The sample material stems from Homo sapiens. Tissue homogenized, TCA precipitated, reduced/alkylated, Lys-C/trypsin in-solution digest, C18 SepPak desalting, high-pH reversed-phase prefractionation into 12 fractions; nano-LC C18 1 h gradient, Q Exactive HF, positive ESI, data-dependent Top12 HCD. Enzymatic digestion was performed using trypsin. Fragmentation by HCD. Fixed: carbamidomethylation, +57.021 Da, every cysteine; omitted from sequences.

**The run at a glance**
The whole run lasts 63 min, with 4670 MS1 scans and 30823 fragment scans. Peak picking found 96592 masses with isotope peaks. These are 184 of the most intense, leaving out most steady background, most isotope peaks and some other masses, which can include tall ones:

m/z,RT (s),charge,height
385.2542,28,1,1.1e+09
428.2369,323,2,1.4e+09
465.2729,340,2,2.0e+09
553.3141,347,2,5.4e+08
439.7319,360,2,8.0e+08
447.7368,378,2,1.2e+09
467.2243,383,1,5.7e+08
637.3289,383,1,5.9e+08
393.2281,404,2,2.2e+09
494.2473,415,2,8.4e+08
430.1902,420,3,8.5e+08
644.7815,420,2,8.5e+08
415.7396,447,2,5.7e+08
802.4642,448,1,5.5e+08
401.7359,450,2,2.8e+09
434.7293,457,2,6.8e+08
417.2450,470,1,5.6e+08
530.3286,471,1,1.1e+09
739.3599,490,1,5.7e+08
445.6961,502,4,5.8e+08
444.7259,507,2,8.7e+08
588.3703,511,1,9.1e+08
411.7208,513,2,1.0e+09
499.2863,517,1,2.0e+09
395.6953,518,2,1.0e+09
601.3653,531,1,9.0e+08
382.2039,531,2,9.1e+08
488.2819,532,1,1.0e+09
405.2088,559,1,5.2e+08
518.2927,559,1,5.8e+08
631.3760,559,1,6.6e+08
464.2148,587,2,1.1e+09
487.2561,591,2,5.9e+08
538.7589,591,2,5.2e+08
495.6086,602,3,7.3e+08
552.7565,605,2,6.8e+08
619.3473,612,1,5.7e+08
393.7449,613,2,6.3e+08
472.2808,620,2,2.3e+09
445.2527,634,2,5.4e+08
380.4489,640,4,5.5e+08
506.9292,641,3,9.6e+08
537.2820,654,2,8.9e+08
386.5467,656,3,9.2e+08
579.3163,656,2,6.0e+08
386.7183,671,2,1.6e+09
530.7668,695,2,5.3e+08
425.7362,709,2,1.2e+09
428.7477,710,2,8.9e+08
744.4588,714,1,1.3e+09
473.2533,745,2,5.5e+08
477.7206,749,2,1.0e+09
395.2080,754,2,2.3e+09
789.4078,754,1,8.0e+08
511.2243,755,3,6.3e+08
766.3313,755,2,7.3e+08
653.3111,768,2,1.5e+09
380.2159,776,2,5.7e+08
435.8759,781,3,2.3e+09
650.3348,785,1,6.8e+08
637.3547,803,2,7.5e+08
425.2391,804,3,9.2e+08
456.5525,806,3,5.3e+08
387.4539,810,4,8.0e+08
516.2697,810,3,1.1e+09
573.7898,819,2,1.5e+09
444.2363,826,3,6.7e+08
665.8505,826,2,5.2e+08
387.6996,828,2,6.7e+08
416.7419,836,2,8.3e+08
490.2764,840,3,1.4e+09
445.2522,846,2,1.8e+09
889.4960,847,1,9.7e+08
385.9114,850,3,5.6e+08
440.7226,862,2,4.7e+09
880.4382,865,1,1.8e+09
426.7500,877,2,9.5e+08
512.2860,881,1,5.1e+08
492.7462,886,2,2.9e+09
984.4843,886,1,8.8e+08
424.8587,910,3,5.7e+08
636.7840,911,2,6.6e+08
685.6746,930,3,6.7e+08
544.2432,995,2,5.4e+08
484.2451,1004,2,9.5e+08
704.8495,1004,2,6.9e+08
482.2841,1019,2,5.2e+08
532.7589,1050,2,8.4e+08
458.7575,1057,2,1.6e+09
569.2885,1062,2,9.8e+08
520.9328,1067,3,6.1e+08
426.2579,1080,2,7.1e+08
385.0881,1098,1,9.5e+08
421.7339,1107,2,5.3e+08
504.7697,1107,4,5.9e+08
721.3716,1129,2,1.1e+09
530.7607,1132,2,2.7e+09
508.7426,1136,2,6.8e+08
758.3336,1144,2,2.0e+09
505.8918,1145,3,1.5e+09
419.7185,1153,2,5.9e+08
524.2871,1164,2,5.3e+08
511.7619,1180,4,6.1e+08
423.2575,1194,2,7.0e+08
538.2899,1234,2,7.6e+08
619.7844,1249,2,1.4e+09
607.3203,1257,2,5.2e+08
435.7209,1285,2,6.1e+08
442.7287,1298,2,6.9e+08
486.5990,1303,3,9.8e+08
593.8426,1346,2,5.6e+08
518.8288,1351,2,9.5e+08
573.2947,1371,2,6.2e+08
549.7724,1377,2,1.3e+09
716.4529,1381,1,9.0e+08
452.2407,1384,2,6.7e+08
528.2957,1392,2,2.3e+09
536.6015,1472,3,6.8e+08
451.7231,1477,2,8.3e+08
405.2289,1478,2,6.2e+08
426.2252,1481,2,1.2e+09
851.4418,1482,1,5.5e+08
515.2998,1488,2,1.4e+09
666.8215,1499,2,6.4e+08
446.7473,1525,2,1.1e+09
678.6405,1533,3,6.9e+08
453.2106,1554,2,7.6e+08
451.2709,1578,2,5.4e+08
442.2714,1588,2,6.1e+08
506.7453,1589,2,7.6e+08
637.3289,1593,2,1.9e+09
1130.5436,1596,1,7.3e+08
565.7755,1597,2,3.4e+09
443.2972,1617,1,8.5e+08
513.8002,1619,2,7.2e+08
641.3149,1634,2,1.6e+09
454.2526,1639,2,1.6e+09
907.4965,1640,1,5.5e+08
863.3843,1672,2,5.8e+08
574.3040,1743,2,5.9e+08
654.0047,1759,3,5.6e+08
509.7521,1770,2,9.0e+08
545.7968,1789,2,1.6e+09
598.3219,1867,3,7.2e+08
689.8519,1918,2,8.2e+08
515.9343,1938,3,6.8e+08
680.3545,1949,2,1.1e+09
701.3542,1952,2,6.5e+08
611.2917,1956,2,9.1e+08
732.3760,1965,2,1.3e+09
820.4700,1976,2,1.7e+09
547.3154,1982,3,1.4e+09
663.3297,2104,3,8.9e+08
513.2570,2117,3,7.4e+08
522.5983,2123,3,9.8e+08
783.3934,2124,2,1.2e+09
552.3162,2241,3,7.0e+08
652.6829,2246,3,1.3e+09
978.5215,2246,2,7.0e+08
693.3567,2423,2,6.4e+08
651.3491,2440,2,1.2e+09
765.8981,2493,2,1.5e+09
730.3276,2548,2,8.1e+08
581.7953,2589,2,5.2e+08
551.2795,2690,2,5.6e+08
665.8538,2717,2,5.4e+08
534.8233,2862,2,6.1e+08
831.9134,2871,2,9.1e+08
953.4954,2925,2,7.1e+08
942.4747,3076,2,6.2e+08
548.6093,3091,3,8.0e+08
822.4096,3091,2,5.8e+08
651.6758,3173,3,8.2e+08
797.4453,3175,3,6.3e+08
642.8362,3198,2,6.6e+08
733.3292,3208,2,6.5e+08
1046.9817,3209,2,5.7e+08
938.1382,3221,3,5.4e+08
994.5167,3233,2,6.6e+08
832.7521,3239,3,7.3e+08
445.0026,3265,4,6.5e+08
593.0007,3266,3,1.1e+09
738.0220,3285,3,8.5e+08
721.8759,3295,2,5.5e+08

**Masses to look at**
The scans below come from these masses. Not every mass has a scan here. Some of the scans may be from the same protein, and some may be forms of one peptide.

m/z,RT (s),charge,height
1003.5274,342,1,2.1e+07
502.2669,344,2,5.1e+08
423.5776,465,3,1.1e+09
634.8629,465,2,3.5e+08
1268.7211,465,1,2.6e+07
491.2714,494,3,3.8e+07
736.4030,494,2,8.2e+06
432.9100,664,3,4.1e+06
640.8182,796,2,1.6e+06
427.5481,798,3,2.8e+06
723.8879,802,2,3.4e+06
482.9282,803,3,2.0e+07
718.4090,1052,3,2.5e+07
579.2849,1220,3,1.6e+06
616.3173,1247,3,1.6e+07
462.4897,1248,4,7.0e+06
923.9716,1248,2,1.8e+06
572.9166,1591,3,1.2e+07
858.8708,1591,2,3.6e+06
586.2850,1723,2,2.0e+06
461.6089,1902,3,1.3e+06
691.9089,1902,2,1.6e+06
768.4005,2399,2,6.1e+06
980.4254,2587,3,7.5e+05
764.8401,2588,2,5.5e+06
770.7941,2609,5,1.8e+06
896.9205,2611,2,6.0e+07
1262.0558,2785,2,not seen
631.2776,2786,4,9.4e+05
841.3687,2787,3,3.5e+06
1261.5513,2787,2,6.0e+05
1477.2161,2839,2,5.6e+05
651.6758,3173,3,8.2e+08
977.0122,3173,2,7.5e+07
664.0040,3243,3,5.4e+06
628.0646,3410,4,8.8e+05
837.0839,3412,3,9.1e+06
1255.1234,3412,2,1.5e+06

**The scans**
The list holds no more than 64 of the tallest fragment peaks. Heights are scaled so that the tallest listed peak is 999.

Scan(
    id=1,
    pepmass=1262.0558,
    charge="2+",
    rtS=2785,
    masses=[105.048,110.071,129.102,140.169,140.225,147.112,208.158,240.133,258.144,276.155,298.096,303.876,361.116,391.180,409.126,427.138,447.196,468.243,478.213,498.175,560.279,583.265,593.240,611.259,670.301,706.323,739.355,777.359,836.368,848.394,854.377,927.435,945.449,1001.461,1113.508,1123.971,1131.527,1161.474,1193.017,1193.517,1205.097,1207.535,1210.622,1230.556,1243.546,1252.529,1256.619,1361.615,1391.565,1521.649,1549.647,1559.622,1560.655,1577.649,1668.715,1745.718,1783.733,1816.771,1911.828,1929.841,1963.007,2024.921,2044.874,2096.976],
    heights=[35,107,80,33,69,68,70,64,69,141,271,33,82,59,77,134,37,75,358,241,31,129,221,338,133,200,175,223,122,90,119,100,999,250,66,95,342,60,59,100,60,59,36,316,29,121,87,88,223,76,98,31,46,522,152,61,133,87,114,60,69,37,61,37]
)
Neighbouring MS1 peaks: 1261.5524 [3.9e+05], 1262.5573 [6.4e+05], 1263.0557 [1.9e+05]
Annotated peaks:
147.112,y1
276.155,y2
391.180,y3
478.213,y4
593.240,y5
706.323,y6
777.359,y7
848.394,y8
945.449,y9
1131.527,y10
1361.615,y12
1521.649,y13
1668.715,y14
1783.733,y15
1911.828,y16
2024.921,y17
1193.017,y20++
298.096,b2
427.138,b3
498.175,b4
611.259,b5
739.355,b6
854.377,b7
1161.474,b9
1391.565,b11
1577.649,b12
1745.718,b14
1816.771,b15
1929.841,b16
2044.874,b17
1123.971,b19++
129.102,y1-H2O
258.144,y2-H2O
927.435,y9-H2O
1113.508,y10-H2O
1243.546,y11-NH3
409.126,b3-H2O
836.368,b7-H2O
1559.622,b12-H2O
583.265,a5
1549.647,a12
1252.529,prec-H2O++
240.133,int. PAA
361.116,int. CEA
468.243,int. PAALD
110.071,immonium H
1193.517,y20++ 13C
Call: HCEALKDFCTEWPAALDSDEK as its M+1 isotope, 0.99
Protein: Small ribosomal subunit protein mS35 (MRPS35, P82673)

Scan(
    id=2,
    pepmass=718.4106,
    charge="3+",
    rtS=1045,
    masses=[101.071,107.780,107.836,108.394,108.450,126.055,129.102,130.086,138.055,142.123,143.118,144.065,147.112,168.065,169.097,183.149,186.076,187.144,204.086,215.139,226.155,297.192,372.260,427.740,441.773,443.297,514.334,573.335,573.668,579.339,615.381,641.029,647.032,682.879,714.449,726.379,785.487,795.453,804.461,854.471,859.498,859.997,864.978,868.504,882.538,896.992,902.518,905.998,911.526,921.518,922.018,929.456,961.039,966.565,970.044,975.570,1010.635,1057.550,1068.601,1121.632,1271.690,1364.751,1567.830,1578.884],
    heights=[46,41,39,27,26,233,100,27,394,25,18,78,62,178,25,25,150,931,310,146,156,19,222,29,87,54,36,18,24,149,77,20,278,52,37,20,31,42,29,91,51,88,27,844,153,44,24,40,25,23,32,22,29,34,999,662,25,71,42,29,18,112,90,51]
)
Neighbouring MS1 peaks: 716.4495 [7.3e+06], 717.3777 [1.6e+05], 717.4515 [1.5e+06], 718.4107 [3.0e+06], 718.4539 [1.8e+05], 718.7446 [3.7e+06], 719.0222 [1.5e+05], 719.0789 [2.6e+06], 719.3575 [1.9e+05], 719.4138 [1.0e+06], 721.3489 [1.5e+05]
Annotated peaks:
147.112,y1
372.260,y3
443.297,y4
514.334,y5
615.381,y6
714.449,y7
785.487,y8
882.538,y9
441.773,y9++
1010.635,y10
868.504,y16++
579.339,y16+++
215.139,b2
1068.601,b9
1578.884,b15
902.518,b17++
129.102,y1-H2O
130.086,y1-NH3
859.498,y16-H2O++
859.997,y16-NH3++
187.144,a2
138.055,ox HexNAc fragment
144.065,ox HexNAc fragment
168.065,ox HexNAc-2H2O
186.076,ox HexNAc-H2O
204.086,ox HexNAc
975.570,Y0++
169.097,int. PA
226.155,int. KP
297.192,int. KPA
726.379,int. PITREE
Call: TIPITREEKPAVTAAPKK and O-linked sugar of composition HexNAc1 (+203.079 Da), position not fixed by the fragments, 0.90
Protein: Alpha-crystallin B chain (CRYAB, P02511)

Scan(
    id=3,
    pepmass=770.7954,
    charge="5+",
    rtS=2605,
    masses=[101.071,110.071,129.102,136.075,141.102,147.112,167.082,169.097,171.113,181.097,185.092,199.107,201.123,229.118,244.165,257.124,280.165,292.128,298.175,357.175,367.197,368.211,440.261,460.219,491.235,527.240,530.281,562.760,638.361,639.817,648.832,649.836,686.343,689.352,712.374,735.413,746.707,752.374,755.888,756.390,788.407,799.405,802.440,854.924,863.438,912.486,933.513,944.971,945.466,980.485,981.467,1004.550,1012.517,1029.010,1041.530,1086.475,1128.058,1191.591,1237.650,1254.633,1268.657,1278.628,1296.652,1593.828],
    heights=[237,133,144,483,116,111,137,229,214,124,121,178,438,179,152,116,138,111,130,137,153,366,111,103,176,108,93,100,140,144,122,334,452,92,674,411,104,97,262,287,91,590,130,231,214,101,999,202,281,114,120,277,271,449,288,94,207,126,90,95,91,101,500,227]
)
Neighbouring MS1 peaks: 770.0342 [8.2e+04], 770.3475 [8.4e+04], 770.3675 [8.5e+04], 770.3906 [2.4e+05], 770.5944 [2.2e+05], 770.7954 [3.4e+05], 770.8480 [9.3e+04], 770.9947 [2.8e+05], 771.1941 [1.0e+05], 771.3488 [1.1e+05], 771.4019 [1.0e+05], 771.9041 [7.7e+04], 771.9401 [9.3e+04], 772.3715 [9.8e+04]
Annotated peaks:
440.261,y4
638.361,y6
735.413,y7
368.211,y7++
933.513,y9
1004.550,y10
712.374,y15++
755.888,y16++
799.405,y17++
863.438,y18++
944.971,y19++
980.485,y20++
1029.010,y21++
686.343,y21+++
1128.058,y23++
752.374,y23+++
229.118,b2
357.175,b3
756.390,b7
912.486,b8
1041.530,b9
1296.652,b12
648.832,b12++
1593.828,b15
1237.650,y13-H2O
854.924,y18-NH3++
639.817,b12-H2O++
788.407,b15-H2O++
201.123,a2
1268.657,a12
141.102,int. AP-CO
167.082,int. PS-H2O
169.097,int. AP
171.113,int. PT-CO
181.097,int. PT-H2O
185.092,int. PS
199.107,int. PT
257.124,int. QQ
280.165,int. PSI-H2O
292.128,int. YQ
298.175,int. PSI
367.197,int. PTPA
460.219,int. PAYQ
491.235,int. PAGGHA
101.071,immonium Q
110.071,immonium H
136.075,immonium Y
945.466,y19++ 13C
Call: DLQQSIAREPSAPSIPTPAYQSSPAGGHAPTPPTPAPR as its M+2 isotope, 0.99
Protein: Programmed cell death 6-interacting protein (PDCD6IP, Q8WUM4)

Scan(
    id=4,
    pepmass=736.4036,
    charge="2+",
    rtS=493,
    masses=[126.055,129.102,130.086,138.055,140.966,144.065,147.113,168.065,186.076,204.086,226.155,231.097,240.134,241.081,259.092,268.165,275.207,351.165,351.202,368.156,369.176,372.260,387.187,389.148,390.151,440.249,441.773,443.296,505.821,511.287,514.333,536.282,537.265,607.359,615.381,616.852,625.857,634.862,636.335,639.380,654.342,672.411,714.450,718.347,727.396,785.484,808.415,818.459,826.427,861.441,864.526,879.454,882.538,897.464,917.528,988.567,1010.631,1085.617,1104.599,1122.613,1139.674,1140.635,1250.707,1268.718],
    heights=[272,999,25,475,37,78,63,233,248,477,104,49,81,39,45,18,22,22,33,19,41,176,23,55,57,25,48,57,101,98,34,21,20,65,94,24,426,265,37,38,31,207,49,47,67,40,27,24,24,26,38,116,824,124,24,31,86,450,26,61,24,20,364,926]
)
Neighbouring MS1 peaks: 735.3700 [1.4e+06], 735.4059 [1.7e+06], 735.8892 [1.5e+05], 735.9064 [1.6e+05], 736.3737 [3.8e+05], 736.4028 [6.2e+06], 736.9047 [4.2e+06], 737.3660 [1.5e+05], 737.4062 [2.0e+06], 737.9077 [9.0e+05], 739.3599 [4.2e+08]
Annotated peaks:
147.113,y1
275.207,y2
372.260,y3
443.296,y4
514.333,y5
615.381,y6
714.450,y7
785.484,y8
882.538,y9
441.773,y9++
1010.631,y10
505.821,y10++
1139.674,y11
259.092,b2
387.187,b3
654.342,b6
826.427,b8
897.464,b9
1122.613,b11
129.102,y1-H2O
130.086,y1-NH3
864.526,y9-H2O
241.081,b2-H2O
369.176,b3-H2O
537.265,b5-H2O
636.335,b6-H2O
808.415,b8-H2O
879.454,b9-H2O
1104.599,b11-H2O
231.097,a2
138.055,ox HexNAc fragment
144.065,ox HexNAc fragment
168.065,ox HexNAc-2H2O
186.076,ox HexNAc-H2O
204.086,ox HexNAc
634.862,Y0++
1268.718,Y0
226.155,int. KP
240.134,int. AAP
268.165,int. PAV
440.249,int. PAVTA
511.287,int. PAVTAA
Call: EEKPAVT[Glycan:O-HexNAc1]AAPKK, 0.90
Protein: Alpha-crystallin B chain (CRYAB, P02511)

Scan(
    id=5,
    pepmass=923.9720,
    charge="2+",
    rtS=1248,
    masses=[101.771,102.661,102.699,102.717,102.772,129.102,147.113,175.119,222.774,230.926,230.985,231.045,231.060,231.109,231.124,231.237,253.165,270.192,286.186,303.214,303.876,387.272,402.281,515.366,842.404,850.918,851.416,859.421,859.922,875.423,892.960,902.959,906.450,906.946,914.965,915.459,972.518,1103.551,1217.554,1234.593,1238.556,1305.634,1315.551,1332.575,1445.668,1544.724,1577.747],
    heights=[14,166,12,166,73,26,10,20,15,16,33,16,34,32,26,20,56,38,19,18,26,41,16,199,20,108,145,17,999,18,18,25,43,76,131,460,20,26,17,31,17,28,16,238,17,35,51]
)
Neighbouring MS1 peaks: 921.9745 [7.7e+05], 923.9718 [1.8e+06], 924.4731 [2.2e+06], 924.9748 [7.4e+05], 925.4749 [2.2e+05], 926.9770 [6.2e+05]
Annotated peaks:
147.113,y1
303.214,y2
402.281,y3
515.366,y4
972.518,y8
1103.551,y9
1234.593,y10
1305.634,y11
1577.747,y14
270.192,b2
875.423,b8
1217.554,b11
1332.575,b12
1445.668,b13
1544.724,b14
850.918,b15++
129.102,y1-H2O
286.186,y2-NH3
253.165,b2-NH3
1315.551,b12-NH3
842.404,b15-NH3++
914.965,prec-H2O++
915.459,prec-NH3++
851.416,b15++ 13C
Call: LRASNAMMNNNDLVRK, 0.99
Protein: Tropomodulin-1 (TMOD1, P28289)

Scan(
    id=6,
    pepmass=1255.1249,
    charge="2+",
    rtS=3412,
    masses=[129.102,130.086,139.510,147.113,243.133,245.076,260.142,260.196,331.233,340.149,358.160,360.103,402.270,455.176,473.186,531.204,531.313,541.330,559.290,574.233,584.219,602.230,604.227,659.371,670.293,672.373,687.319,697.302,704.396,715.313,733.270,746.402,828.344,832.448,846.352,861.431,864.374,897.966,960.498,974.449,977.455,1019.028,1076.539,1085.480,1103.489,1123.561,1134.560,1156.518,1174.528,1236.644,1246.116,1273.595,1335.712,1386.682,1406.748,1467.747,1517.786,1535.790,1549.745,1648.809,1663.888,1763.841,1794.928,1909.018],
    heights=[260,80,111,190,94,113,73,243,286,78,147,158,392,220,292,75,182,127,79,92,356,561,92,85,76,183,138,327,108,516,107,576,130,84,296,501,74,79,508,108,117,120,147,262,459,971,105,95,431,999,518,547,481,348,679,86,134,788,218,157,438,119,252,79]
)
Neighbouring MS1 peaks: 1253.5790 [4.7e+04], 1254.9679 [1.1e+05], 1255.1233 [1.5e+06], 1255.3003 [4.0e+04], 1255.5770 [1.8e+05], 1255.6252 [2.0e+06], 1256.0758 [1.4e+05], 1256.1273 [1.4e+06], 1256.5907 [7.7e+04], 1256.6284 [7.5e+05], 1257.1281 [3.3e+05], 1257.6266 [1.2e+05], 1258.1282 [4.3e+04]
Annotated peaks:
147.113,y1
260.196,y2
331.233,y3
402.270,y4
531.313,y5
659.371,y6
746.402,y7
861.431,y8
960.498,y9
1123.561,y10
1236.644,y11
1335.712,y12
1406.748,y13
1535.790,y14
1663.888,y15
832.448,y15++
1794.928,y16
897.966,y16++
1019.028,y18++
1076.539,y19++
243.133,b2
358.160,b3
473.186,b4
602.230,b5
715.313,b6
846.352,b7
974.449,b8
1103.489,b9
1174.528,b10
1273.595,b11
1386.682,b12
1549.745,b13
1648.809,b14
1763.841,b15
129.102,y1-H2O
130.086,y1-NH3
1517.786,y14-H2O
340.149,b3-H2O
455.176,b4-H2O
584.219,b5-H2O
697.302,b6-H2O
828.344,b7-H2O
1085.480,b9-H2O
1156.518,b10-H2O
574.233,a5
687.319,a6
1246.116,prec-H2O++
245.076,int. DE
260.142,int. MK
360.103,int. DDE
Call: ELDDELMKEAVLYVDSQEAALK, 0.99
Protein: Ketimine reductase mu-crystallin (CRYM, Q14894)

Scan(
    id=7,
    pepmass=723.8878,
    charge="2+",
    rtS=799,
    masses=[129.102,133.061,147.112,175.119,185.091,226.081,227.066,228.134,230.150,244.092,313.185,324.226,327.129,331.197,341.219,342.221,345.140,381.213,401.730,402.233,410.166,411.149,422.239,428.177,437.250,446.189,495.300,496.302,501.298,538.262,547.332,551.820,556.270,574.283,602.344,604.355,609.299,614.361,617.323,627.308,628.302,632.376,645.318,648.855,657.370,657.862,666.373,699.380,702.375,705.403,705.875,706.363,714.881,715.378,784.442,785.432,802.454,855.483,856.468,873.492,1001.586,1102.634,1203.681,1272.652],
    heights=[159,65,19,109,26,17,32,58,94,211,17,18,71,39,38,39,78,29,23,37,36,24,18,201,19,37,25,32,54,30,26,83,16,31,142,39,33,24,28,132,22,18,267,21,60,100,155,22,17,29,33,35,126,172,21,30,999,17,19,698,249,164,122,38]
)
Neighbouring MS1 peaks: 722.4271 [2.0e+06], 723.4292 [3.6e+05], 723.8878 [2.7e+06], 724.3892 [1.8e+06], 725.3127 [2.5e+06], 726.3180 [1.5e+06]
Annotated peaks:
175.119,y1
547.332,y4
604.355,y5
705.403,y6
802.454,y7
401.730,y7++
873.492,y8
437.250,y8++
1001.586,y9
501.298,y9++
1102.634,y10
551.820,y10++
1203.681,y11
602.344,y11++
666.373,y12++
244.092,b2
345.140,b3
446.189,b4
574.283,b5
645.318,b6
1272.652,b12
784.442,y7-H2O
785.432,y7-NH3
855.483,y8-H2O
856.468,y8-NH3
657.370,y12-H2O++
657.862,y12-NH3++
226.081,b2-H2O
227.066,b2-NH3
327.129,b3-H2O
428.177,b4-H2O
556.270,b5-H2O
627.308,b6-H2O
617.323,a6
714.881,prec-H2O++
715.378,prec-NH3++
230.150,int. TK
313.185,int. TTK-H2O
331.197,int. TTK
402.233,int. TTKA
Call: DQTTKAPTGPFKR, 0.99
Protein: Tropomodulin-1 (TMOD1, P28289)

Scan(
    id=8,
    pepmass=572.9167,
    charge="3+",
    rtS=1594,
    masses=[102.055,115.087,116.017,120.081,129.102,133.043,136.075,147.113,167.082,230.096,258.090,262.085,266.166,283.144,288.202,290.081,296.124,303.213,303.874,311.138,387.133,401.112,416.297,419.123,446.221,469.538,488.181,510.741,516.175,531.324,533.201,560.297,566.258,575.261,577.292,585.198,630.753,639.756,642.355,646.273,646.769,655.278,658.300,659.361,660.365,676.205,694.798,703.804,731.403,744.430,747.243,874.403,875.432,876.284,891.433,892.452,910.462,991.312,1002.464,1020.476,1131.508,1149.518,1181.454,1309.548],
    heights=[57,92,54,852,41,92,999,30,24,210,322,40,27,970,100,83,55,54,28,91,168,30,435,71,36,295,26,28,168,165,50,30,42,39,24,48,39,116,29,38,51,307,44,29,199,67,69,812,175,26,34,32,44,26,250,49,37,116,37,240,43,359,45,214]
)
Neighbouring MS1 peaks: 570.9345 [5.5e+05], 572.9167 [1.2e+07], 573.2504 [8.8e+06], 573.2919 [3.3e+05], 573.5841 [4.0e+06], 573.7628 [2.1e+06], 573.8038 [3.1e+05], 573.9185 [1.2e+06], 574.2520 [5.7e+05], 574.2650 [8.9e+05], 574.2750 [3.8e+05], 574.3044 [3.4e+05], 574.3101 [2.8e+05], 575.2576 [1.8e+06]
Annotated peaks:
147.113,y1
303.213,y2
416.297,y3
531.324,y4
266.166,y4++
660.365,y5
731.403,y6
891.433,y7
446.221,y7++
1020.476,y8
510.741,y8++
1149.518,y9
575.261,y9++
1309.548,y10
655.278,y10++
703.804,y11++
469.538,y11+++
311.138,b2
129.102,y1-H2O
642.355,y5-H2O
874.403,y7-NH3
1002.464,y8-H2O
1131.508,y9-H2O
566.258,y9-H2O++
646.273,y10-H2O++
646.769,y10-NH3++
694.798,y11-H2O++
283.144,a2
230.096,int. PC-CO
258.090,int. PC
262.085,int. CE-CO
290.081,int. CE
387.133,int. PCE
401.112,int. CEE-H2O
419.123,int. CEE
516.175,int. PCEE
676.205,int. PCEEC
747.243,int. PCEECA
102.055,immonium E
120.081,immonium F
133.043,immonium C(cam)
136.075,immonium Y
Call: FYPCEECAEDLRK, 0.99
Protein: FAD-linked sulfhydryl oxidase ALR (GFER, P55789)

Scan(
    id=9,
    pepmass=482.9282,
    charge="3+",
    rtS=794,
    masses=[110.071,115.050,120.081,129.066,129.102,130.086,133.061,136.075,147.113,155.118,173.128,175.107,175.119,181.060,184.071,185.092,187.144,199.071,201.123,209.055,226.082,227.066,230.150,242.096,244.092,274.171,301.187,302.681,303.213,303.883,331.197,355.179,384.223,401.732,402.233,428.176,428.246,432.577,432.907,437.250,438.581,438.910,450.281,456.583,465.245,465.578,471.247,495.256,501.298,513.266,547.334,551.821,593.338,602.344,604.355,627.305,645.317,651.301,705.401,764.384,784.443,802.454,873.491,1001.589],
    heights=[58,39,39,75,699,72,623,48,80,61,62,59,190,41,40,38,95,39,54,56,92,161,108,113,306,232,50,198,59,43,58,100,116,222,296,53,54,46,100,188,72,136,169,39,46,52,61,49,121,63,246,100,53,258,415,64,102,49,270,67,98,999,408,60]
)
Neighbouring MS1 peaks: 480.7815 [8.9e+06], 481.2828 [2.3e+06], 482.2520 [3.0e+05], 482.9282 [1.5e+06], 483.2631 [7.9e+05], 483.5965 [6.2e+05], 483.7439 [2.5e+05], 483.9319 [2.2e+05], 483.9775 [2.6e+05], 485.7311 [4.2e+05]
The same neutral mass as scan 7, in a different charge state and at about the same time. Shared peaks include scan 7's y7, y7++, y8, y8++, y9, y9++, y10++ and y11++.
Annotated peaks:
175.119,y1
303.213,y2
450.281,y3
547.334,y4
274.171,y4++
604.355,y5
302.681,y5++
705.401,y6
802.454,y7
401.732,y7++
873.491,y8
437.250,y8++
1001.589,y9
501.298,y9++
551.821,y10++
602.344,y11++
244.092,b2
645.317,b6
784.443,y7-H2O
428.246,y8-H2O++
593.338,y11-H2O++
226.082,b2-H2O
227.066,b2-NH3
428.176,b4-H2O
627.305,b6-H2O
230.150,int. TK
301.187,int. TKA
331.197,int. TTK
402.233,int. TTKA
120.081,immonium F
Call: DQTTKAPTGPFKR, 0.99
Protein: Tropomodulin-1 (TMOD1, P28289)

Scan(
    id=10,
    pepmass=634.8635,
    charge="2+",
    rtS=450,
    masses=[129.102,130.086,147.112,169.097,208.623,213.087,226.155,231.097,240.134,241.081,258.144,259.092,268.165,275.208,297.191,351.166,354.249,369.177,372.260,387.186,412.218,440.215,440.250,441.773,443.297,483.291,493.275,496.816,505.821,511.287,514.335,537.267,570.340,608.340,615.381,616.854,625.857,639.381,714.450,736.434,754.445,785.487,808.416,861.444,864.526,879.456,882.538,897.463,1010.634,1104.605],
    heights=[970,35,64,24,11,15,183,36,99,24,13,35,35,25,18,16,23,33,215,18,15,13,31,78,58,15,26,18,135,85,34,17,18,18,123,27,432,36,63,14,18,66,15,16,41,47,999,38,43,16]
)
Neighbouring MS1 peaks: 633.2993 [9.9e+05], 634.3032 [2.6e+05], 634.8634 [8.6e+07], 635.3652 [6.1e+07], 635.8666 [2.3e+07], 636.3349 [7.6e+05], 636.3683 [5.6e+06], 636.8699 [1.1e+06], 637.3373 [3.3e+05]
Annotated peaks:
147.112,y1
275.208,y2
372.260,y3
443.297,y4
514.335,y5
615.381,y6
714.450,y7
785.487,y8
882.538,y9
441.773,y9++
1010.634,y10
505.821,y10++
570.340,y11++
259.092,b2
387.186,b3
897.463,b9
129.102,y1-H2O
130.086,y1-NH3
354.249,y3-H2O
864.526,y9-H2O
496.816,y10-H2O++
241.081,b2-H2O
369.177,b3-H2O
537.267,b5-H2O
808.416,b8-H2O
879.456,b9-H2O
1104.605,b11-H2O
231.097,a2
625.857,prec-H2O++
169.097,int. PA
226.155,int. KP
240.134,int. AAP
258.144,int. EK
268.165,int. PAV
297.191,int. KPA
440.250,int. PAVTA
511.287,int. PAVTAA
Call: EEKPAVTAAPKK, 0.99
Protein: Alpha-crystallin B chain (CRYAB, P02511)

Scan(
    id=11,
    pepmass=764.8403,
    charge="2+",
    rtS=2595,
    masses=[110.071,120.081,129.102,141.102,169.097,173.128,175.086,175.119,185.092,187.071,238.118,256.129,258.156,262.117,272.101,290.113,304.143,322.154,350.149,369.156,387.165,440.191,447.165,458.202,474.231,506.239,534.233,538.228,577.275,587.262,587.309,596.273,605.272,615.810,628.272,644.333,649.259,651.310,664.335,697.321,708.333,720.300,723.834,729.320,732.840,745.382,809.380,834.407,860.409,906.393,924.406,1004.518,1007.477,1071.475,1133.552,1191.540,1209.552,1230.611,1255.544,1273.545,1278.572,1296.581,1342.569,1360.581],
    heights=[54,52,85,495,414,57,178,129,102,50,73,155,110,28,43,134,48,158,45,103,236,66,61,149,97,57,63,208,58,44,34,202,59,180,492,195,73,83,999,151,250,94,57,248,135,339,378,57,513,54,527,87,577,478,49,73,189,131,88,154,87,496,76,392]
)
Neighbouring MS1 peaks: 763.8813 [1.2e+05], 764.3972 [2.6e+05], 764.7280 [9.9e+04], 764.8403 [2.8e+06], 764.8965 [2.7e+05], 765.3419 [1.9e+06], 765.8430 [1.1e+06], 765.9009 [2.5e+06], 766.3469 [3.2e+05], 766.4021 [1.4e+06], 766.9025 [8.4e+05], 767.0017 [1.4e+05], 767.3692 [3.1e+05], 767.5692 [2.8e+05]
Annotated peaks:
175.119,y1
322.154,y2
538.228,y4
651.310,y5
708.333,y6
809.380,y7
924.406,y8
1071.475,y9
1273.545,y10
1360.581,y11
729.320,y12++
169.097,b2
256.129,b3
458.202,b4
605.272,b5
720.300,b6
258.156,y2-CH4SO
304.143,y2-H2O
474.231,y4-CH4SO
644.333,y6-CH4SO
745.382,y7-CH4SO
860.409,y8-CH4SO
906.393,y8-H2O
1007.477,y9-CH4SO
1209.552,y10-CH4SO
1255.544,y10-H2O
628.272,y10-H2O++
1296.581,y11-CH4SO
1342.569,y11-H2O
697.321,y12-CH4SO++
238.118,b3-H2O
440.191,b4-H2O
587.262,b5-H2O
141.102,a2
577.275,a5
732.840,prec-CH4SO++
185.092,int. PS
262.117,int. SW[Oxidation]-CO
272.101,int. SW[Oxidation]-H2O
290.113,int. SW[Oxidation]
350.149,int. W[Oxidation]F
369.156,int. PSW[Oxidation]-H2O
387.165,int. PSW[Oxidation]
534.233,int. PSW[Oxidation]F
649.259,int. PSW[Oxidation]FD
120.081,immonium F
Call: APSW[Oxidation]FDTGLSEM[Oxidation]R, 0.90
Protein: Alpha-crystallin B chain (CRYAB, P02511)

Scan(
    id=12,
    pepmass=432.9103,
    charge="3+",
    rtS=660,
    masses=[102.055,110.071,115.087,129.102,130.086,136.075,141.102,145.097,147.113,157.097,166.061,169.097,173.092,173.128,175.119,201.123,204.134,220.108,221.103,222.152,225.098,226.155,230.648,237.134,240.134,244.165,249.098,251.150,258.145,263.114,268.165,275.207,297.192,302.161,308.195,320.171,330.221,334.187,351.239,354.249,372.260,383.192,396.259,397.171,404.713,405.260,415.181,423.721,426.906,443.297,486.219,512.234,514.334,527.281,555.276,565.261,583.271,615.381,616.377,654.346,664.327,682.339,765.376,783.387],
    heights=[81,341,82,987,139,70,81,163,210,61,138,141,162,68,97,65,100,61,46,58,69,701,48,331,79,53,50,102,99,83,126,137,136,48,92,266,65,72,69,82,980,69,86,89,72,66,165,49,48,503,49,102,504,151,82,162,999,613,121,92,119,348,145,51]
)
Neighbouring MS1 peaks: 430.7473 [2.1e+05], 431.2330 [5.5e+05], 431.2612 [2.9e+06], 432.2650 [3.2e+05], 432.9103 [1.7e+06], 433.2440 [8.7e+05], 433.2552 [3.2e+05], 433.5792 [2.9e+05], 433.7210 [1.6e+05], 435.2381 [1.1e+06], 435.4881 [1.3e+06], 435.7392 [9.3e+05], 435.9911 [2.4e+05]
Relative to scan 10, this peptide measures about 28.00 Da heavier. Recurring here: scan 10's y1, y2, y3, y4, y5 and y6. Shifted by that mass: that scan's b3 to 415.181.
Annotated peaks:
147.113,y1
275.207,y2
372.260,y3
443.297,y4
222.152,y4++
514.334,y5
615.381,y6
308.195,y6++
415.181,b3
512.234,b4
583.271,b5
682.339,b6
783.387,b7
129.102,y1-H2O
130.086,y1-NH3
354.249,y3-H2O
397.171,b3-H2O
565.261,b5-H2O
664.327,b6-H2O
765.376,b7-H2O
383.192,b7-H2O++
555.276,a5
654.346,a6
426.906,prec-H2O+++
141.102,int. PA-CO
145.097,int. TA-CO
169.097,int. PA
173.092,int. TA
173.128,int. VT-CO
201.123,int. VT
226.155,int. KP
240.134,int. AAP
258.145,int. EK
268.165,int. PAV
297.192,int. KPA
396.259,int. KPAV
102.055,immonium E
Call: [Formyl]-EEKPAVTAAPKK, 0.90
Protein: Alpha-crystallin B chain (CRYAB, P02511)

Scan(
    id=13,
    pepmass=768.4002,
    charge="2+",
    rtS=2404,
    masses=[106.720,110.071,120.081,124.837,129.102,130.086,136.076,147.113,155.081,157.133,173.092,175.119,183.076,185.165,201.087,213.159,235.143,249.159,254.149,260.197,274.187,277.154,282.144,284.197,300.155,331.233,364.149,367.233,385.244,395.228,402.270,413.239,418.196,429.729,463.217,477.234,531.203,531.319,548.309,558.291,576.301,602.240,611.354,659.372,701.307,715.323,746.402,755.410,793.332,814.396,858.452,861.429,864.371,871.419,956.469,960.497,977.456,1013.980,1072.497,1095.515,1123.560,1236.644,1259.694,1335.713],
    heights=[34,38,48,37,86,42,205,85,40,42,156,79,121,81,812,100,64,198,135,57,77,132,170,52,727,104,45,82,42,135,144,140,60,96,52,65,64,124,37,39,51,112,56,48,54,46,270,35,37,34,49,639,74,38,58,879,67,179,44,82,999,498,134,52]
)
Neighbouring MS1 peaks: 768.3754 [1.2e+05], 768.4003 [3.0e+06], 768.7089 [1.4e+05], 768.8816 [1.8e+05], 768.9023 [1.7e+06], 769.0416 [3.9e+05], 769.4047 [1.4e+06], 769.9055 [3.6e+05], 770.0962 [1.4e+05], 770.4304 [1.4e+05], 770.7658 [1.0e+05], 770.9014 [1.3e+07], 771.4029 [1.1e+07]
Compared with scan 6, this peptide measures about 973.45 Da lighter. Shared peaks include scan 6's y4, y6, y7, y8, y9, y10, y11 and y12. Shifted by that mass: scan 6's b11 to 300.155 (b3 here), b12 to 413.239 (b4 here), b13 to 576.301 (b5 here).
Annotated peaks:
147.113,y1
260.197,y2
331.233,y3
402.270,y4
659.372,y6
746.402,y7
861.429,y8
960.497,y9
1123.560,y10
1236.644,y11
1335.713,y12
201.087,b2
300.155,b3
413.239,b4
576.301,b5
129.102,y1-H2O
130.086,y1-NH3
385.244,y4-NH3
183.076,b2-H2O
282.144,b3-H2O
395.228,b4-H2O
558.291,b5-H2O
173.092,a2
548.309,a5
185.165,int. VL-CO
213.159,int. VL
249.159,int. LY-CO
277.154,int. LY
284.197,int. AVL
136.076,immonium Y
Call: EAVLYVDSQEAALK, 0.99
Protein: Ketimine reductase mu-crystallin (CRYM, Q14894)

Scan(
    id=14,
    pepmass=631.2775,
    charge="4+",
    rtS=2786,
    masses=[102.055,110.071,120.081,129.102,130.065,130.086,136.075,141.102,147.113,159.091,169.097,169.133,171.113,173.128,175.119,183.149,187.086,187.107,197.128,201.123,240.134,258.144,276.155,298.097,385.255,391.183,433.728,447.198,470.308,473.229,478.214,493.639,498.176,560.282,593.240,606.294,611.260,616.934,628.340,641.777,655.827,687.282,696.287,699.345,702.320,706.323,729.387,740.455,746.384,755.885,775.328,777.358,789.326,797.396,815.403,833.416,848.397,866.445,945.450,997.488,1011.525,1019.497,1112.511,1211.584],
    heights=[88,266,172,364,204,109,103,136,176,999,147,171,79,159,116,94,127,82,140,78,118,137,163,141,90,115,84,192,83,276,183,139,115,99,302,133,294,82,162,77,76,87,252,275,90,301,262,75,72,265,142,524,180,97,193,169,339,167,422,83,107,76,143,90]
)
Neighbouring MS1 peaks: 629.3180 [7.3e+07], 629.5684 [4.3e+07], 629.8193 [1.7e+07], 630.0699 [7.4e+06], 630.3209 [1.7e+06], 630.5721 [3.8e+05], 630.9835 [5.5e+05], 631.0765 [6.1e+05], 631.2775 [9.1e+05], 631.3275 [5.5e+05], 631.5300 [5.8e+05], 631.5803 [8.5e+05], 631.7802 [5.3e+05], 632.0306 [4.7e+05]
Annotated peaks:
147.113,y1
276.155,y2
391.183,y3
478.214,y4
593.240,y5
706.323,y6
777.358,y7
848.397,y8
945.450,y9
473.229,y9++
298.097,b2
498.176,b4
611.260,b5
696.287,b11++
789.326,b12++
129.102,y1-H2O
130.086,y1-NH3
258.144,y2-H2O
187.086,y3-H2O++
687.282,b11-H2O++
141.102,int. PA-CO
169.097,int. PA
240.134,int. PAA
102.055,immonium E
110.071,immonium H
120.081,immonium F
159.091,immonium W
Call: HCEALKDFCTEWPAALDSDEK, 0.99
Protein: Small ribosomal subunit protein mS35 (MRPS35, P82673)

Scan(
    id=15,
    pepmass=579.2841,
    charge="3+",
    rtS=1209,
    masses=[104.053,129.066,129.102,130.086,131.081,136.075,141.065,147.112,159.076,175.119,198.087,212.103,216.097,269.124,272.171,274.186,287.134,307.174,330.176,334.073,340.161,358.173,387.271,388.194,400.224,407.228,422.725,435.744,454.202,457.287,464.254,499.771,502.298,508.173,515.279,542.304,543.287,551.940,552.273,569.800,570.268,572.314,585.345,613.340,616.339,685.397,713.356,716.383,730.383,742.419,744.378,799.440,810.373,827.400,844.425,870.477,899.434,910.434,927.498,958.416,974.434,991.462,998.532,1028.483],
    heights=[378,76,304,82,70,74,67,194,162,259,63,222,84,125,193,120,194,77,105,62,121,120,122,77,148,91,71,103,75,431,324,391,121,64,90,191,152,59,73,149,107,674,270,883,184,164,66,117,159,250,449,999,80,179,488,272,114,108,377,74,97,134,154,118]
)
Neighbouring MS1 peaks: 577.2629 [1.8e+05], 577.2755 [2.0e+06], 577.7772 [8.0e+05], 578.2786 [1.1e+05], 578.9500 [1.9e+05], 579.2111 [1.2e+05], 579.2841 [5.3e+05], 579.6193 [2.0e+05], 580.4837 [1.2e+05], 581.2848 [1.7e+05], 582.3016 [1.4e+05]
Annotated peaks:
175.119,y1
274.186,y2
387.271,y3
502.298,y4
616.339,y5
730.383,y6
844.425,y7
991.462,y8
542.304,b5
613.340,b6
307.174,b6++
744.378,b7
713.356,y6-NH3
827.400,y7-NH3
974.434,y8-NH3
585.345,a6
716.383,a7
104.053,immonium M
Call: LRASNAMM[Oxidation]NNNDLVR as its M+1 isotope, 0.99
Protein: Tropomodulin-1 (TMOD1, P28289)

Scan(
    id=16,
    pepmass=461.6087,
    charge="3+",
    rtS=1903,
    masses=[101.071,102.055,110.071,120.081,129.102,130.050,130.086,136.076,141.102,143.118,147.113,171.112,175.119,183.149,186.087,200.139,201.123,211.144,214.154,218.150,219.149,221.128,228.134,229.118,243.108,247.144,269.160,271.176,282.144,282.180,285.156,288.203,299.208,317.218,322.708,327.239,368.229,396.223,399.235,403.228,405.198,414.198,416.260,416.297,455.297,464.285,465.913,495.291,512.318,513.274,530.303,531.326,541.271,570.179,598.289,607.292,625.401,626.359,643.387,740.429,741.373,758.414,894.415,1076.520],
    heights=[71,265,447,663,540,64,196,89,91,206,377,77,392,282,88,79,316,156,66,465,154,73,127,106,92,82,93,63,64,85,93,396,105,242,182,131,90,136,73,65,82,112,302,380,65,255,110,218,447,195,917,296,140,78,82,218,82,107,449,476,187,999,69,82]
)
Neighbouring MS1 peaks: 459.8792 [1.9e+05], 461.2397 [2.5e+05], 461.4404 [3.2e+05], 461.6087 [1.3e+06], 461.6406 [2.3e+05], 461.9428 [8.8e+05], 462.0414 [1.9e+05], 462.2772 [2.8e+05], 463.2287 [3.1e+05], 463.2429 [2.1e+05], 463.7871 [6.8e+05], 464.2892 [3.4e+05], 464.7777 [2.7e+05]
Annotated peaks:
175.119,y1
288.203,y2
416.260,y3
530.303,y4
643.387,y5
758.414,y6
327.239,b3
455.297,b4
512.318,b5
625.401,b6
740.429,b7
271.176,y2-NH3
399.235,y3-NH3
513.274,y4-NH3
626.359,y5-NH3
211.144,b2-NH3
219.149,b4-H2O++
495.291,b5-NH3
143.118,int. GI-CO
171.112,int. GI
186.087,int. QG
200.139,int. VQ-CO
201.123,int. ID-CO
228.134,int. VQ
229.118,int. ID
243.108,int. NQ
285.156,int. VQG
414.198,int. QGID
101.071,immonium Q
Call: KVVQGIDLNQIR, 0.99
Protein: FGGY carbohydrate kinase domain-containing protein (FGGY, Q96C11)

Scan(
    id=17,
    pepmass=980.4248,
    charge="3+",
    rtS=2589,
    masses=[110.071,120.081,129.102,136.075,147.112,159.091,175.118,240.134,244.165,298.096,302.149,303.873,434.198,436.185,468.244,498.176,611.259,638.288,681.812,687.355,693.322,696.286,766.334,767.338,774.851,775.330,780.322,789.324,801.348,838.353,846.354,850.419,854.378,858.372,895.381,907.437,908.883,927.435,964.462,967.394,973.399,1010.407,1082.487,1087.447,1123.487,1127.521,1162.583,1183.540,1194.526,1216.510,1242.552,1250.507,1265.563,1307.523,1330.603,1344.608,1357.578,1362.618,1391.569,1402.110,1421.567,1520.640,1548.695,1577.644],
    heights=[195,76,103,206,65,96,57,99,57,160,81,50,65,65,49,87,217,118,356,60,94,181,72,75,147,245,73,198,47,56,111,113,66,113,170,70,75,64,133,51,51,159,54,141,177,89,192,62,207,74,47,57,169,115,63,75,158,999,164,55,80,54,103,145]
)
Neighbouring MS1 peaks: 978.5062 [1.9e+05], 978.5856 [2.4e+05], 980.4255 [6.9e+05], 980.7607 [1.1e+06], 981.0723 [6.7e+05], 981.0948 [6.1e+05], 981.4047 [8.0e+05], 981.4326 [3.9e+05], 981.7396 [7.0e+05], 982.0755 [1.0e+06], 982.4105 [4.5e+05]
Compared with scan 14, the neutral mass is about 417.17 Da heavier. Shared peaks include scan 14's b2, b4, b5, b11++, b12++ and y1. Moved by the same mass: scan 14's y2 to 693.322 (y5 here), y4 to 895.381 (y7 here), y5 to 1010.407 (y8 here), y6 to 1123.487 (y9 here), y7 to 1194.526 (y10 here).
Annotated peaks:
147.112,y1
436.185,y3
693.322,y5
895.381,y7
1010.407,y8
1123.487,y9
1194.526,y10
1265.563,y11
1362.618,y12
681.812,y12++
1548.695,y13
774.851,y13++
298.096,b2
498.176,b4
611.259,b5
854.378,b7
1391.569,b11
696.286,b11++
1577.644,b12
789.324,b12++
908.883,b15++
129.102,y1-H2O
1344.608,y12-H2O
766.334,y13-NH3++
780.322,b12-H2O++
240.134,int. PAA
468.244,int. PAALD
110.071,immonium H
120.081,immonium F
159.091,immonium W
Call: HCEALKDFCTEWPAALDSDEKCEK, 0.99
Protein: Small ribosomal subunit protein mS35 (MRPS35, P82673)

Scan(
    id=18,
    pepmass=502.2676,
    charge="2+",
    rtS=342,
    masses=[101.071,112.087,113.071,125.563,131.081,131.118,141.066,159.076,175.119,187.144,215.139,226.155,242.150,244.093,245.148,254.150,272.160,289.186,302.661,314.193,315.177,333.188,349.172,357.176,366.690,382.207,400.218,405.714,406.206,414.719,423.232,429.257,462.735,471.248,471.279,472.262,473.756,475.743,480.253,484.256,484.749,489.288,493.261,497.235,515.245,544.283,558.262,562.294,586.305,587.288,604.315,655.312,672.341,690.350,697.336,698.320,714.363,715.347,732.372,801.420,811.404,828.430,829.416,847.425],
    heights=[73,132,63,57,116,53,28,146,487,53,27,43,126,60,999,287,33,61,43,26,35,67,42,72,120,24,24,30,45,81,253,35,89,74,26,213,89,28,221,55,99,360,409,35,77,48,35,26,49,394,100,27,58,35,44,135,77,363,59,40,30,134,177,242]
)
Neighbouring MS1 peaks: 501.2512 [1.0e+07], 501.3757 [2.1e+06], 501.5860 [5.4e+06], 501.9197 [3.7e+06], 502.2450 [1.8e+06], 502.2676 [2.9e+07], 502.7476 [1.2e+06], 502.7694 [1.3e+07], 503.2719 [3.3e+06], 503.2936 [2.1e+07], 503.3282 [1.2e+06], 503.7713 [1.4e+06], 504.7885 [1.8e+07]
Annotated peaks:
175.119,y1
489.288,y4
245.148,y4++
604.315,y5
302.661,y5++
732.372,y6
366.690,y6++
423.232,y7++
473.756,y8++
159.076,b2
272.160,b3
400.218,b4
515.245,b5
829.416,b8
314.193,y2-NH3
471.279,y4-H2O
472.262,y4-NH3
586.305,y5-H2O
587.288,y5-NH3
714.363,y6-H2O
715.347,y6-NH3
828.430,y7-NH3
414.719,y7-NH3++
141.066,b2-H2O
254.150,b3-H2O
382.207,b4-H2O
497.235,b5-H2O
811.404,b8-H2O
406.206,b8-H2O++
131.081,a2
801.420,a8
493.261,prec-H2O++
187.144,int. TL-CO
215.139,int. TL
242.150,int. LQ
244.093,int. QD
315.177,int. GTR
357.176,int. LQD
101.071,immonium Q
112.087,immonium R-NH3
Call: GTLQDGTRR, 0.99
Protein: All-trans-retinol dehydrogenase [NAD(+)] ADH1B (ADH1B, P00325) (or a close relative)

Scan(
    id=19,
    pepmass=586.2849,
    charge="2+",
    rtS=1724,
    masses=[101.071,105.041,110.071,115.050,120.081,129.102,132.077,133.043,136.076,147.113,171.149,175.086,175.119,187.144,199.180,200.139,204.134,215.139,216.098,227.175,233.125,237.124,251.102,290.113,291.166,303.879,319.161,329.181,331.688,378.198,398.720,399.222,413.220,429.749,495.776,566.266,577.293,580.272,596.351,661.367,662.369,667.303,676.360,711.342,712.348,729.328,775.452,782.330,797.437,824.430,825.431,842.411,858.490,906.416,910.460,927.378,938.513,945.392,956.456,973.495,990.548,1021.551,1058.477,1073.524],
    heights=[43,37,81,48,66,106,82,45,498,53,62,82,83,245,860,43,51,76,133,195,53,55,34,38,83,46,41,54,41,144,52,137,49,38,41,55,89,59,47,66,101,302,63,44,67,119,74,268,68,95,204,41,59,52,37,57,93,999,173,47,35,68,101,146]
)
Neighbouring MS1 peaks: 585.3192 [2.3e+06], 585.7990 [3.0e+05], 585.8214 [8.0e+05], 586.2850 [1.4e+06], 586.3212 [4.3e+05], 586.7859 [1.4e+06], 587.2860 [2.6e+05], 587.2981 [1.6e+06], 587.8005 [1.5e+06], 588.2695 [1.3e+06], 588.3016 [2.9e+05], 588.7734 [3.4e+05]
Annotated peaks:
147.113,y1
204.134,y2
291.166,y3
378.198,y4
580.272,y5
667.303,y6
782.330,y7
945.392,y8
1058.477,y9
227.175,b2
129.102,y1-H2O
927.378,y8-H2O
199.180,a2
290.113,int. SW[Oxidation]
136.076,immonium Y
Call: LIYDSW[Oxidation]SSGK, 0.90
Protein: Ketimine reductase mu-crystallin (CRYM, Q14894)

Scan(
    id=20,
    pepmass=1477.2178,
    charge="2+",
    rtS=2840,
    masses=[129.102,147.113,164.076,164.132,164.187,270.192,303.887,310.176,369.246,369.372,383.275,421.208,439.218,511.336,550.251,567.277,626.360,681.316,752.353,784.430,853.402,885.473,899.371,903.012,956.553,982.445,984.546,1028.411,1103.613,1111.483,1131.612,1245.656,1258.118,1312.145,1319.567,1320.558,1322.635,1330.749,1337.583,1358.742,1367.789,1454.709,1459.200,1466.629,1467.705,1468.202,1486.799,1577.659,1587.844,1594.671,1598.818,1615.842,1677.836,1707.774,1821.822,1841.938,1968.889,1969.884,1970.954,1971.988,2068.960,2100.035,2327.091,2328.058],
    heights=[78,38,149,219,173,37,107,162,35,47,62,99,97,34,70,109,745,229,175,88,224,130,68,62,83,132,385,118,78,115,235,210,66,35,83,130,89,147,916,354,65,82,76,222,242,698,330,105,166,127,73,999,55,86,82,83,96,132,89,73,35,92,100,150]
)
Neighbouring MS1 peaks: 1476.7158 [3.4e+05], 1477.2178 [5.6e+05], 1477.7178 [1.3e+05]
Annotated peaks:
147.113,y1
310.176,y2
439.218,y3
567.277,y4
681.316,y5
752.353,y6
853.402,y7
982.445,y8
1111.483,y9
1337.583,y11
1466.629,y12
1594.671,y13
1707.774,y14
1821.822,y15
1968.889,y16
270.192,b2
383.275,b3
511.336,b5
626.360,b6
784.430,b8
885.473,b9
984.546,b10
1131.612,b11
1245.656,b12
1358.742,b13
1486.799,b14
1615.842,b15
1841.938,b17
2100.035,b19
129.102,y1-H2O
421.208,y3-H2O
550.251,y4-NH3
1319.567,y11-H2O
1320.558,y11-NH3
1577.659,y13-NH3
1598.818,b15-NH3
956.553,a10
1103.613,a11
1330.749,a13
1587.844,a15
1467.705,prec-H2O++
1468.202,prec-NH3++
1969.884,y16 13C
Call: RLLGADSATVFNIQEPEEETANQEYK as its M+1 isotope, 0.99
Protein: Palladin (PALLD, Q8WX93)

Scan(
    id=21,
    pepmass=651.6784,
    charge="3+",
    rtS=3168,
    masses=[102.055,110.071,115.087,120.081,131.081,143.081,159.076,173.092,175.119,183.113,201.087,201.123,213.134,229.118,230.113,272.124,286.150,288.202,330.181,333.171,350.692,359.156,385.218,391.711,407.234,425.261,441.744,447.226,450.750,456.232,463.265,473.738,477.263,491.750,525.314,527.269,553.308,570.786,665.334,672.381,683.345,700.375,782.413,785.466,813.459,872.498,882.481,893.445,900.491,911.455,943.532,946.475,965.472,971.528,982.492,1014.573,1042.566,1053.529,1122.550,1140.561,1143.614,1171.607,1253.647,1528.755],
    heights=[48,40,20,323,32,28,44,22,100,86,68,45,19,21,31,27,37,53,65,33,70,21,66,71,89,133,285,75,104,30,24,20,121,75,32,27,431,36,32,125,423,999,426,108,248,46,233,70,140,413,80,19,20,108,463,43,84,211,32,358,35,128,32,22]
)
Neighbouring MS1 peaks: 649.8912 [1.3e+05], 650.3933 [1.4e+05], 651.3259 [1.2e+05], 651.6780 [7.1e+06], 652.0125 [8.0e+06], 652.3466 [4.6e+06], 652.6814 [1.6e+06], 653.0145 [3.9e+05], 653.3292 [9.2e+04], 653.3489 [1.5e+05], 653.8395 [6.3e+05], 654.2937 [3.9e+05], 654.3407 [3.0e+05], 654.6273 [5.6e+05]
Annotated peaks:
175.119,y1
288.202,y2
425.261,y3
213.134,y3++
683.345,y5
782.413,y6
391.711,y6++
911.455,y7
456.232,y7++
982.492,y8
491.750,y8++
1053.529,y9
527.269,y9++
1140.561,y10
570.786,y10++
1253.647,y11
286.150,b2
385.218,b3
553.308,b5
700.375,b6
350.692,b6++
813.459,b7
407.234,b7++
900.491,b8
450.750,b8++
971.528,b9
1042.566,b10
1171.607,b11
1528.755,b14
665.334,y5-H2O
333.171,y5-H2O++
893.445,y7-H2O
447.226,y7-H2O++
965.472,y8-NH3
1122.550,y10-H2O
882.481,b8-H2O
441.744,b8-H2O++
477.263,b9-H2O++
102.055,a1
525.314,a5
672.381,a6
785.466,a7
872.498,a8
943.532,a9
1014.573,a10
1143.614,a11
115.087,int. AA-CO
131.081,int. SA-CO
143.081,int. AA
159.076,int. SA
173.092,int. AE-CO
183.113,int. LS-H2O
201.087,int. AE
201.123,int. LS
229.118,int. EV
230.113,int. SAA
272.124,int. AAE
359.156,int. SAAE
110.071,immonium H
120.081,immonium F
Call: [Acetyl]-SRVPAFLSAAEVEEHLR, 0.99
Protein: Ketimine reductase mu-crystallin (CRYM, Q14894)

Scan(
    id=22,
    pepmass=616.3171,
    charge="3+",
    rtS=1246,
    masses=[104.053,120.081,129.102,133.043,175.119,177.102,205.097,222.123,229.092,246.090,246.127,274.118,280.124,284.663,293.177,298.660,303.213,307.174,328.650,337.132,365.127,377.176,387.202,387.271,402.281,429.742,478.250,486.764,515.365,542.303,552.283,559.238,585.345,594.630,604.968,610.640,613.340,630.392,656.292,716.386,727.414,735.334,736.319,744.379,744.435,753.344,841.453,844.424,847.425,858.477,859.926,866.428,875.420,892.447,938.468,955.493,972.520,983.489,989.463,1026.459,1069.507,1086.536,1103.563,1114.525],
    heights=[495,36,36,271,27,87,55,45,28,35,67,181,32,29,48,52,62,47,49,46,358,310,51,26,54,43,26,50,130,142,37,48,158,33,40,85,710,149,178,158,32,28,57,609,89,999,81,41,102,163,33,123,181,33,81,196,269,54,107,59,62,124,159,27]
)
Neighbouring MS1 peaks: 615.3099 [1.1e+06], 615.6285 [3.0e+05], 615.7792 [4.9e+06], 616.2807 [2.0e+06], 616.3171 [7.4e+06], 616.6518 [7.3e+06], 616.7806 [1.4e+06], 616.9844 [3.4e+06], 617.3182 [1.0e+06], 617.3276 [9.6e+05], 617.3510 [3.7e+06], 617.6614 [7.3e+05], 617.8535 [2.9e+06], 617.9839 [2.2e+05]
The same neutral mass as scan 5, in a different charge state and at about the same time. Shared peaks include scan 5's b8, y2, y3, y4, y8 and y9.
Annotated peaks:
303.213,y2
402.281,y3
515.365,y4
630.392,y5
744.435,y6
858.477,y7
429.742,y7++
972.520,y8
486.764,y8++
1103.563,y9
552.283,y9++
542.303,b5
613.340,b6
307.174,b6++
744.379,b7
875.420,b8
989.463,b9
129.102,y1-H2O
727.414,y6-NH3
841.453,y7-NH3
955.493,y8-NH3
478.250,y8-NH3++
1086.536,y9-NH3
298.660,b6-NH3++
585.345,a6
716.386,a7
847.425,a8
610.640,prec-NH3+++
229.092,int. NN
246.090,int. MN
104.053,immonium M
Call: LRASNAMMNNNDLVRK, 0.99
Protein: Tropomodulin-1 (TMOD1, P28289)
Probably co-isolated: GFCLPPHCSR/2 at m/z 615.78, with y1 175.119, b2 205.097, b3 365.127, y4 559.238, y5 656.292, y6 753.344, y7 866.428, y8 1026.459

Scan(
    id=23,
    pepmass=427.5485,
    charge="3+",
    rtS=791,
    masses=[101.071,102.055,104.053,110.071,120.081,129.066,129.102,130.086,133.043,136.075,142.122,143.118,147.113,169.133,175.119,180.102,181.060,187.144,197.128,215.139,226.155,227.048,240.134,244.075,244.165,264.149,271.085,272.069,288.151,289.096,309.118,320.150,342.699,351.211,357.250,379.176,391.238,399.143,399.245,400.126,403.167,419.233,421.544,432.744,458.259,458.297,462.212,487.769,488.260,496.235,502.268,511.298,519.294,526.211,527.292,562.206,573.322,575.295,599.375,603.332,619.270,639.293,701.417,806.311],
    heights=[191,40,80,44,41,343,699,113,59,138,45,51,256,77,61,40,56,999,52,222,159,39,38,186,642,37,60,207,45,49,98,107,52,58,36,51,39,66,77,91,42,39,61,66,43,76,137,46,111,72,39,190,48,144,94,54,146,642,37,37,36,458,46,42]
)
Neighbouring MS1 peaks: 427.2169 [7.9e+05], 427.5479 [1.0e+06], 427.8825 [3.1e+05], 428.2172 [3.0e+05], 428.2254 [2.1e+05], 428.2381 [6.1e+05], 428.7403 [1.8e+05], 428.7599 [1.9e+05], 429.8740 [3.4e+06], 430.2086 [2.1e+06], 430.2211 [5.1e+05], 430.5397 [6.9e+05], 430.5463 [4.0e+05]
Annotated peaks:
147.113,y1
244.165,y2
357.250,y3
458.297,y4
573.322,y5
701.417,y6
351.211,y6++
432.744,y7++
289.096,b2
129.102,y1-H2O
130.086,y1-NH3
226.155,y2-H2O
342.699,y6-NH3++
487.769,y8-H2O++
488.260,y8-NH3++
271.085,b2-H2O
272.069,b2-NH3
399.143,b3-H2O
400.126,b3-NH3
562.206,b4-H2O
806.311,b6-NH3
403.167,b6-H2O++
101.071,a1
421.544,prec-H2O+++
458.259,int. KDTL
133.043,immonium C(cam)
136.075,immonium Y
Call: QCQYKDTLPK, 0.99
Protein: Programmed cell death 6-interacting protein (PDCD6IP, Q8WUM4)

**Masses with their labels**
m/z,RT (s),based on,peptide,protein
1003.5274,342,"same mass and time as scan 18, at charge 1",GTLQDGTRR,ADH1B (or a close relative)
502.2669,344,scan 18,GTLQDGTRR,ADH1B (or a close relative)
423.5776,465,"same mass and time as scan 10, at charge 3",EEKPAVTAAPKK,CRYAB
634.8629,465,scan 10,EEKPAVTAAPKK,CRYAB
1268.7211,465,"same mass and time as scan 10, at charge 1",EEKPAVTAAPKK,CRYAB
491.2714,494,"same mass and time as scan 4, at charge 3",EEKPAVT[Glycan:O-HexNAc1]AAPKK,CRYAB
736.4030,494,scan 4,EEKPAVT[Glycan:O-HexNAc1]AAPKK,CRYAB
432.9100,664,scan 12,[Formyl]-EEKPAVTAAPKK,CRYAB
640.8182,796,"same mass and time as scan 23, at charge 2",QCQYKDTLPK,PDCD6IP
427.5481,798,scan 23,QCQYKDTLPK,PDCD6IP
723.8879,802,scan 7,DQTTKAPTGPFKR,TMOD1
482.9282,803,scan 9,DQTTKAPTGPFKR,TMOD1
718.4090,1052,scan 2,"TIPITREEKPAVTAAPKK, carrying O-linked sugar of composition HexNAc1 (+203.079 Da) at an undetermined site",CRYAB
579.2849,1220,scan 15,LRASNAMM[Oxidation]NNNDLVR as its M+1 isotope,TMOD1
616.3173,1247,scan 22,LRASNAMMNNNDLVRK,TMOD1
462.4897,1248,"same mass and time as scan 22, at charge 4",LRASNAMMNNNDLVRK,TMOD1
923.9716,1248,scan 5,LRASNAMMNNNDLVRK,TMOD1
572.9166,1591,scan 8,FYPCEECAEDLRK,GFER
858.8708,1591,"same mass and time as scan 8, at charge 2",FYPCEECAEDLRK,GFER
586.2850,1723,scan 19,LIYDSW[Oxidation]SSGK,CRYM
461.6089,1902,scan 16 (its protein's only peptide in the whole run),KVVQGIDLNQIR,FGGY (rests on one peptide)
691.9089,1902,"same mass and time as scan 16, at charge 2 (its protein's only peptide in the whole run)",KVVQGIDLNQIR,FGGY (rests on one peptide)
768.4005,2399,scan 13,EAVLYVDSQEAALK,CRYM
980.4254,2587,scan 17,HCEALKDFCTEWPAALDSDEKCEK,MRPS35
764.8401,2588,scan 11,APSW[Oxidation]FDTGLSEM[Oxidation]R,CRYAB
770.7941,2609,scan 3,DLQQSIAREPSAPSIPTPAYQSSPAGGHAPTPPTPAPR as its M+2 isotope,PDCD6IP
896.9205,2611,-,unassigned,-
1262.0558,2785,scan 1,HCEALKDFCTEWPAALDSDEK as its M+1 isotope,MRPS35
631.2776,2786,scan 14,HCEALKDFCTEWPAALDSDEK,MRPS35
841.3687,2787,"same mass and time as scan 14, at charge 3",HCEALKDFCTEWPAALDSDEK,MRPS35
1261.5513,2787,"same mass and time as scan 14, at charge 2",HCEALKDFCTEWPAALDSDEK,MRPS35
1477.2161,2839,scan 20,RLLGADSATVFNIQEPEEETANQEYK as its M+1 isotope,PALLD
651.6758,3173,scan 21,[Acetyl]-SRVPAFLSAAEVEEHLR,CRYM
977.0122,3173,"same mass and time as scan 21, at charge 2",[Acetyl]-SRVPAFLSAAEVEEHLR,CRYM
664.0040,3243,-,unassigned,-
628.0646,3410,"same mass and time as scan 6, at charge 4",ELDDELMKEAVLYVDSQEAALK,CRYM
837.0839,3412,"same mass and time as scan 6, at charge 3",ELDDELMKEAVLYVDSQEAALK,CRYM
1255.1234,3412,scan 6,ELDDELMKEAVLYVDSQEAALK,CRYM

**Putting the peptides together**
- Scans 1, 14 and 17: 2 peptides of Small ribosomal subunit protein mS35 (MRPS35, P82673). These scans cover residues 122-145 of its 323 residues.
- Scans 2, 4, 10, 11 and 12: 3 peptides of Alpha-crystallin B chain (CRYAB, P02511). These scans cover residues 57-69 and 158-175 of its 175 residues.
- Scans 3 and 23: 2 peptides of Programmed cell death 6-interacting protein (PDCD6IP, Q8WUM4). These scans cover residues 230-239 and 708-745 of its 868 residues.
- Scans 5, 7, 9, 15 and 22: 3 peptides of Tropomodulin-1 (TMOD1, P28289). These scans cover residues 52-64 and 326-341 of its 359 residues.
- Scans 6, 13, 19 and 21: 4 peptides of Ketimine reductase mu-crystallin (CRYM, Q14894). These scans cover residues 2-18, 235-256 and 305-314 of its 314 residues.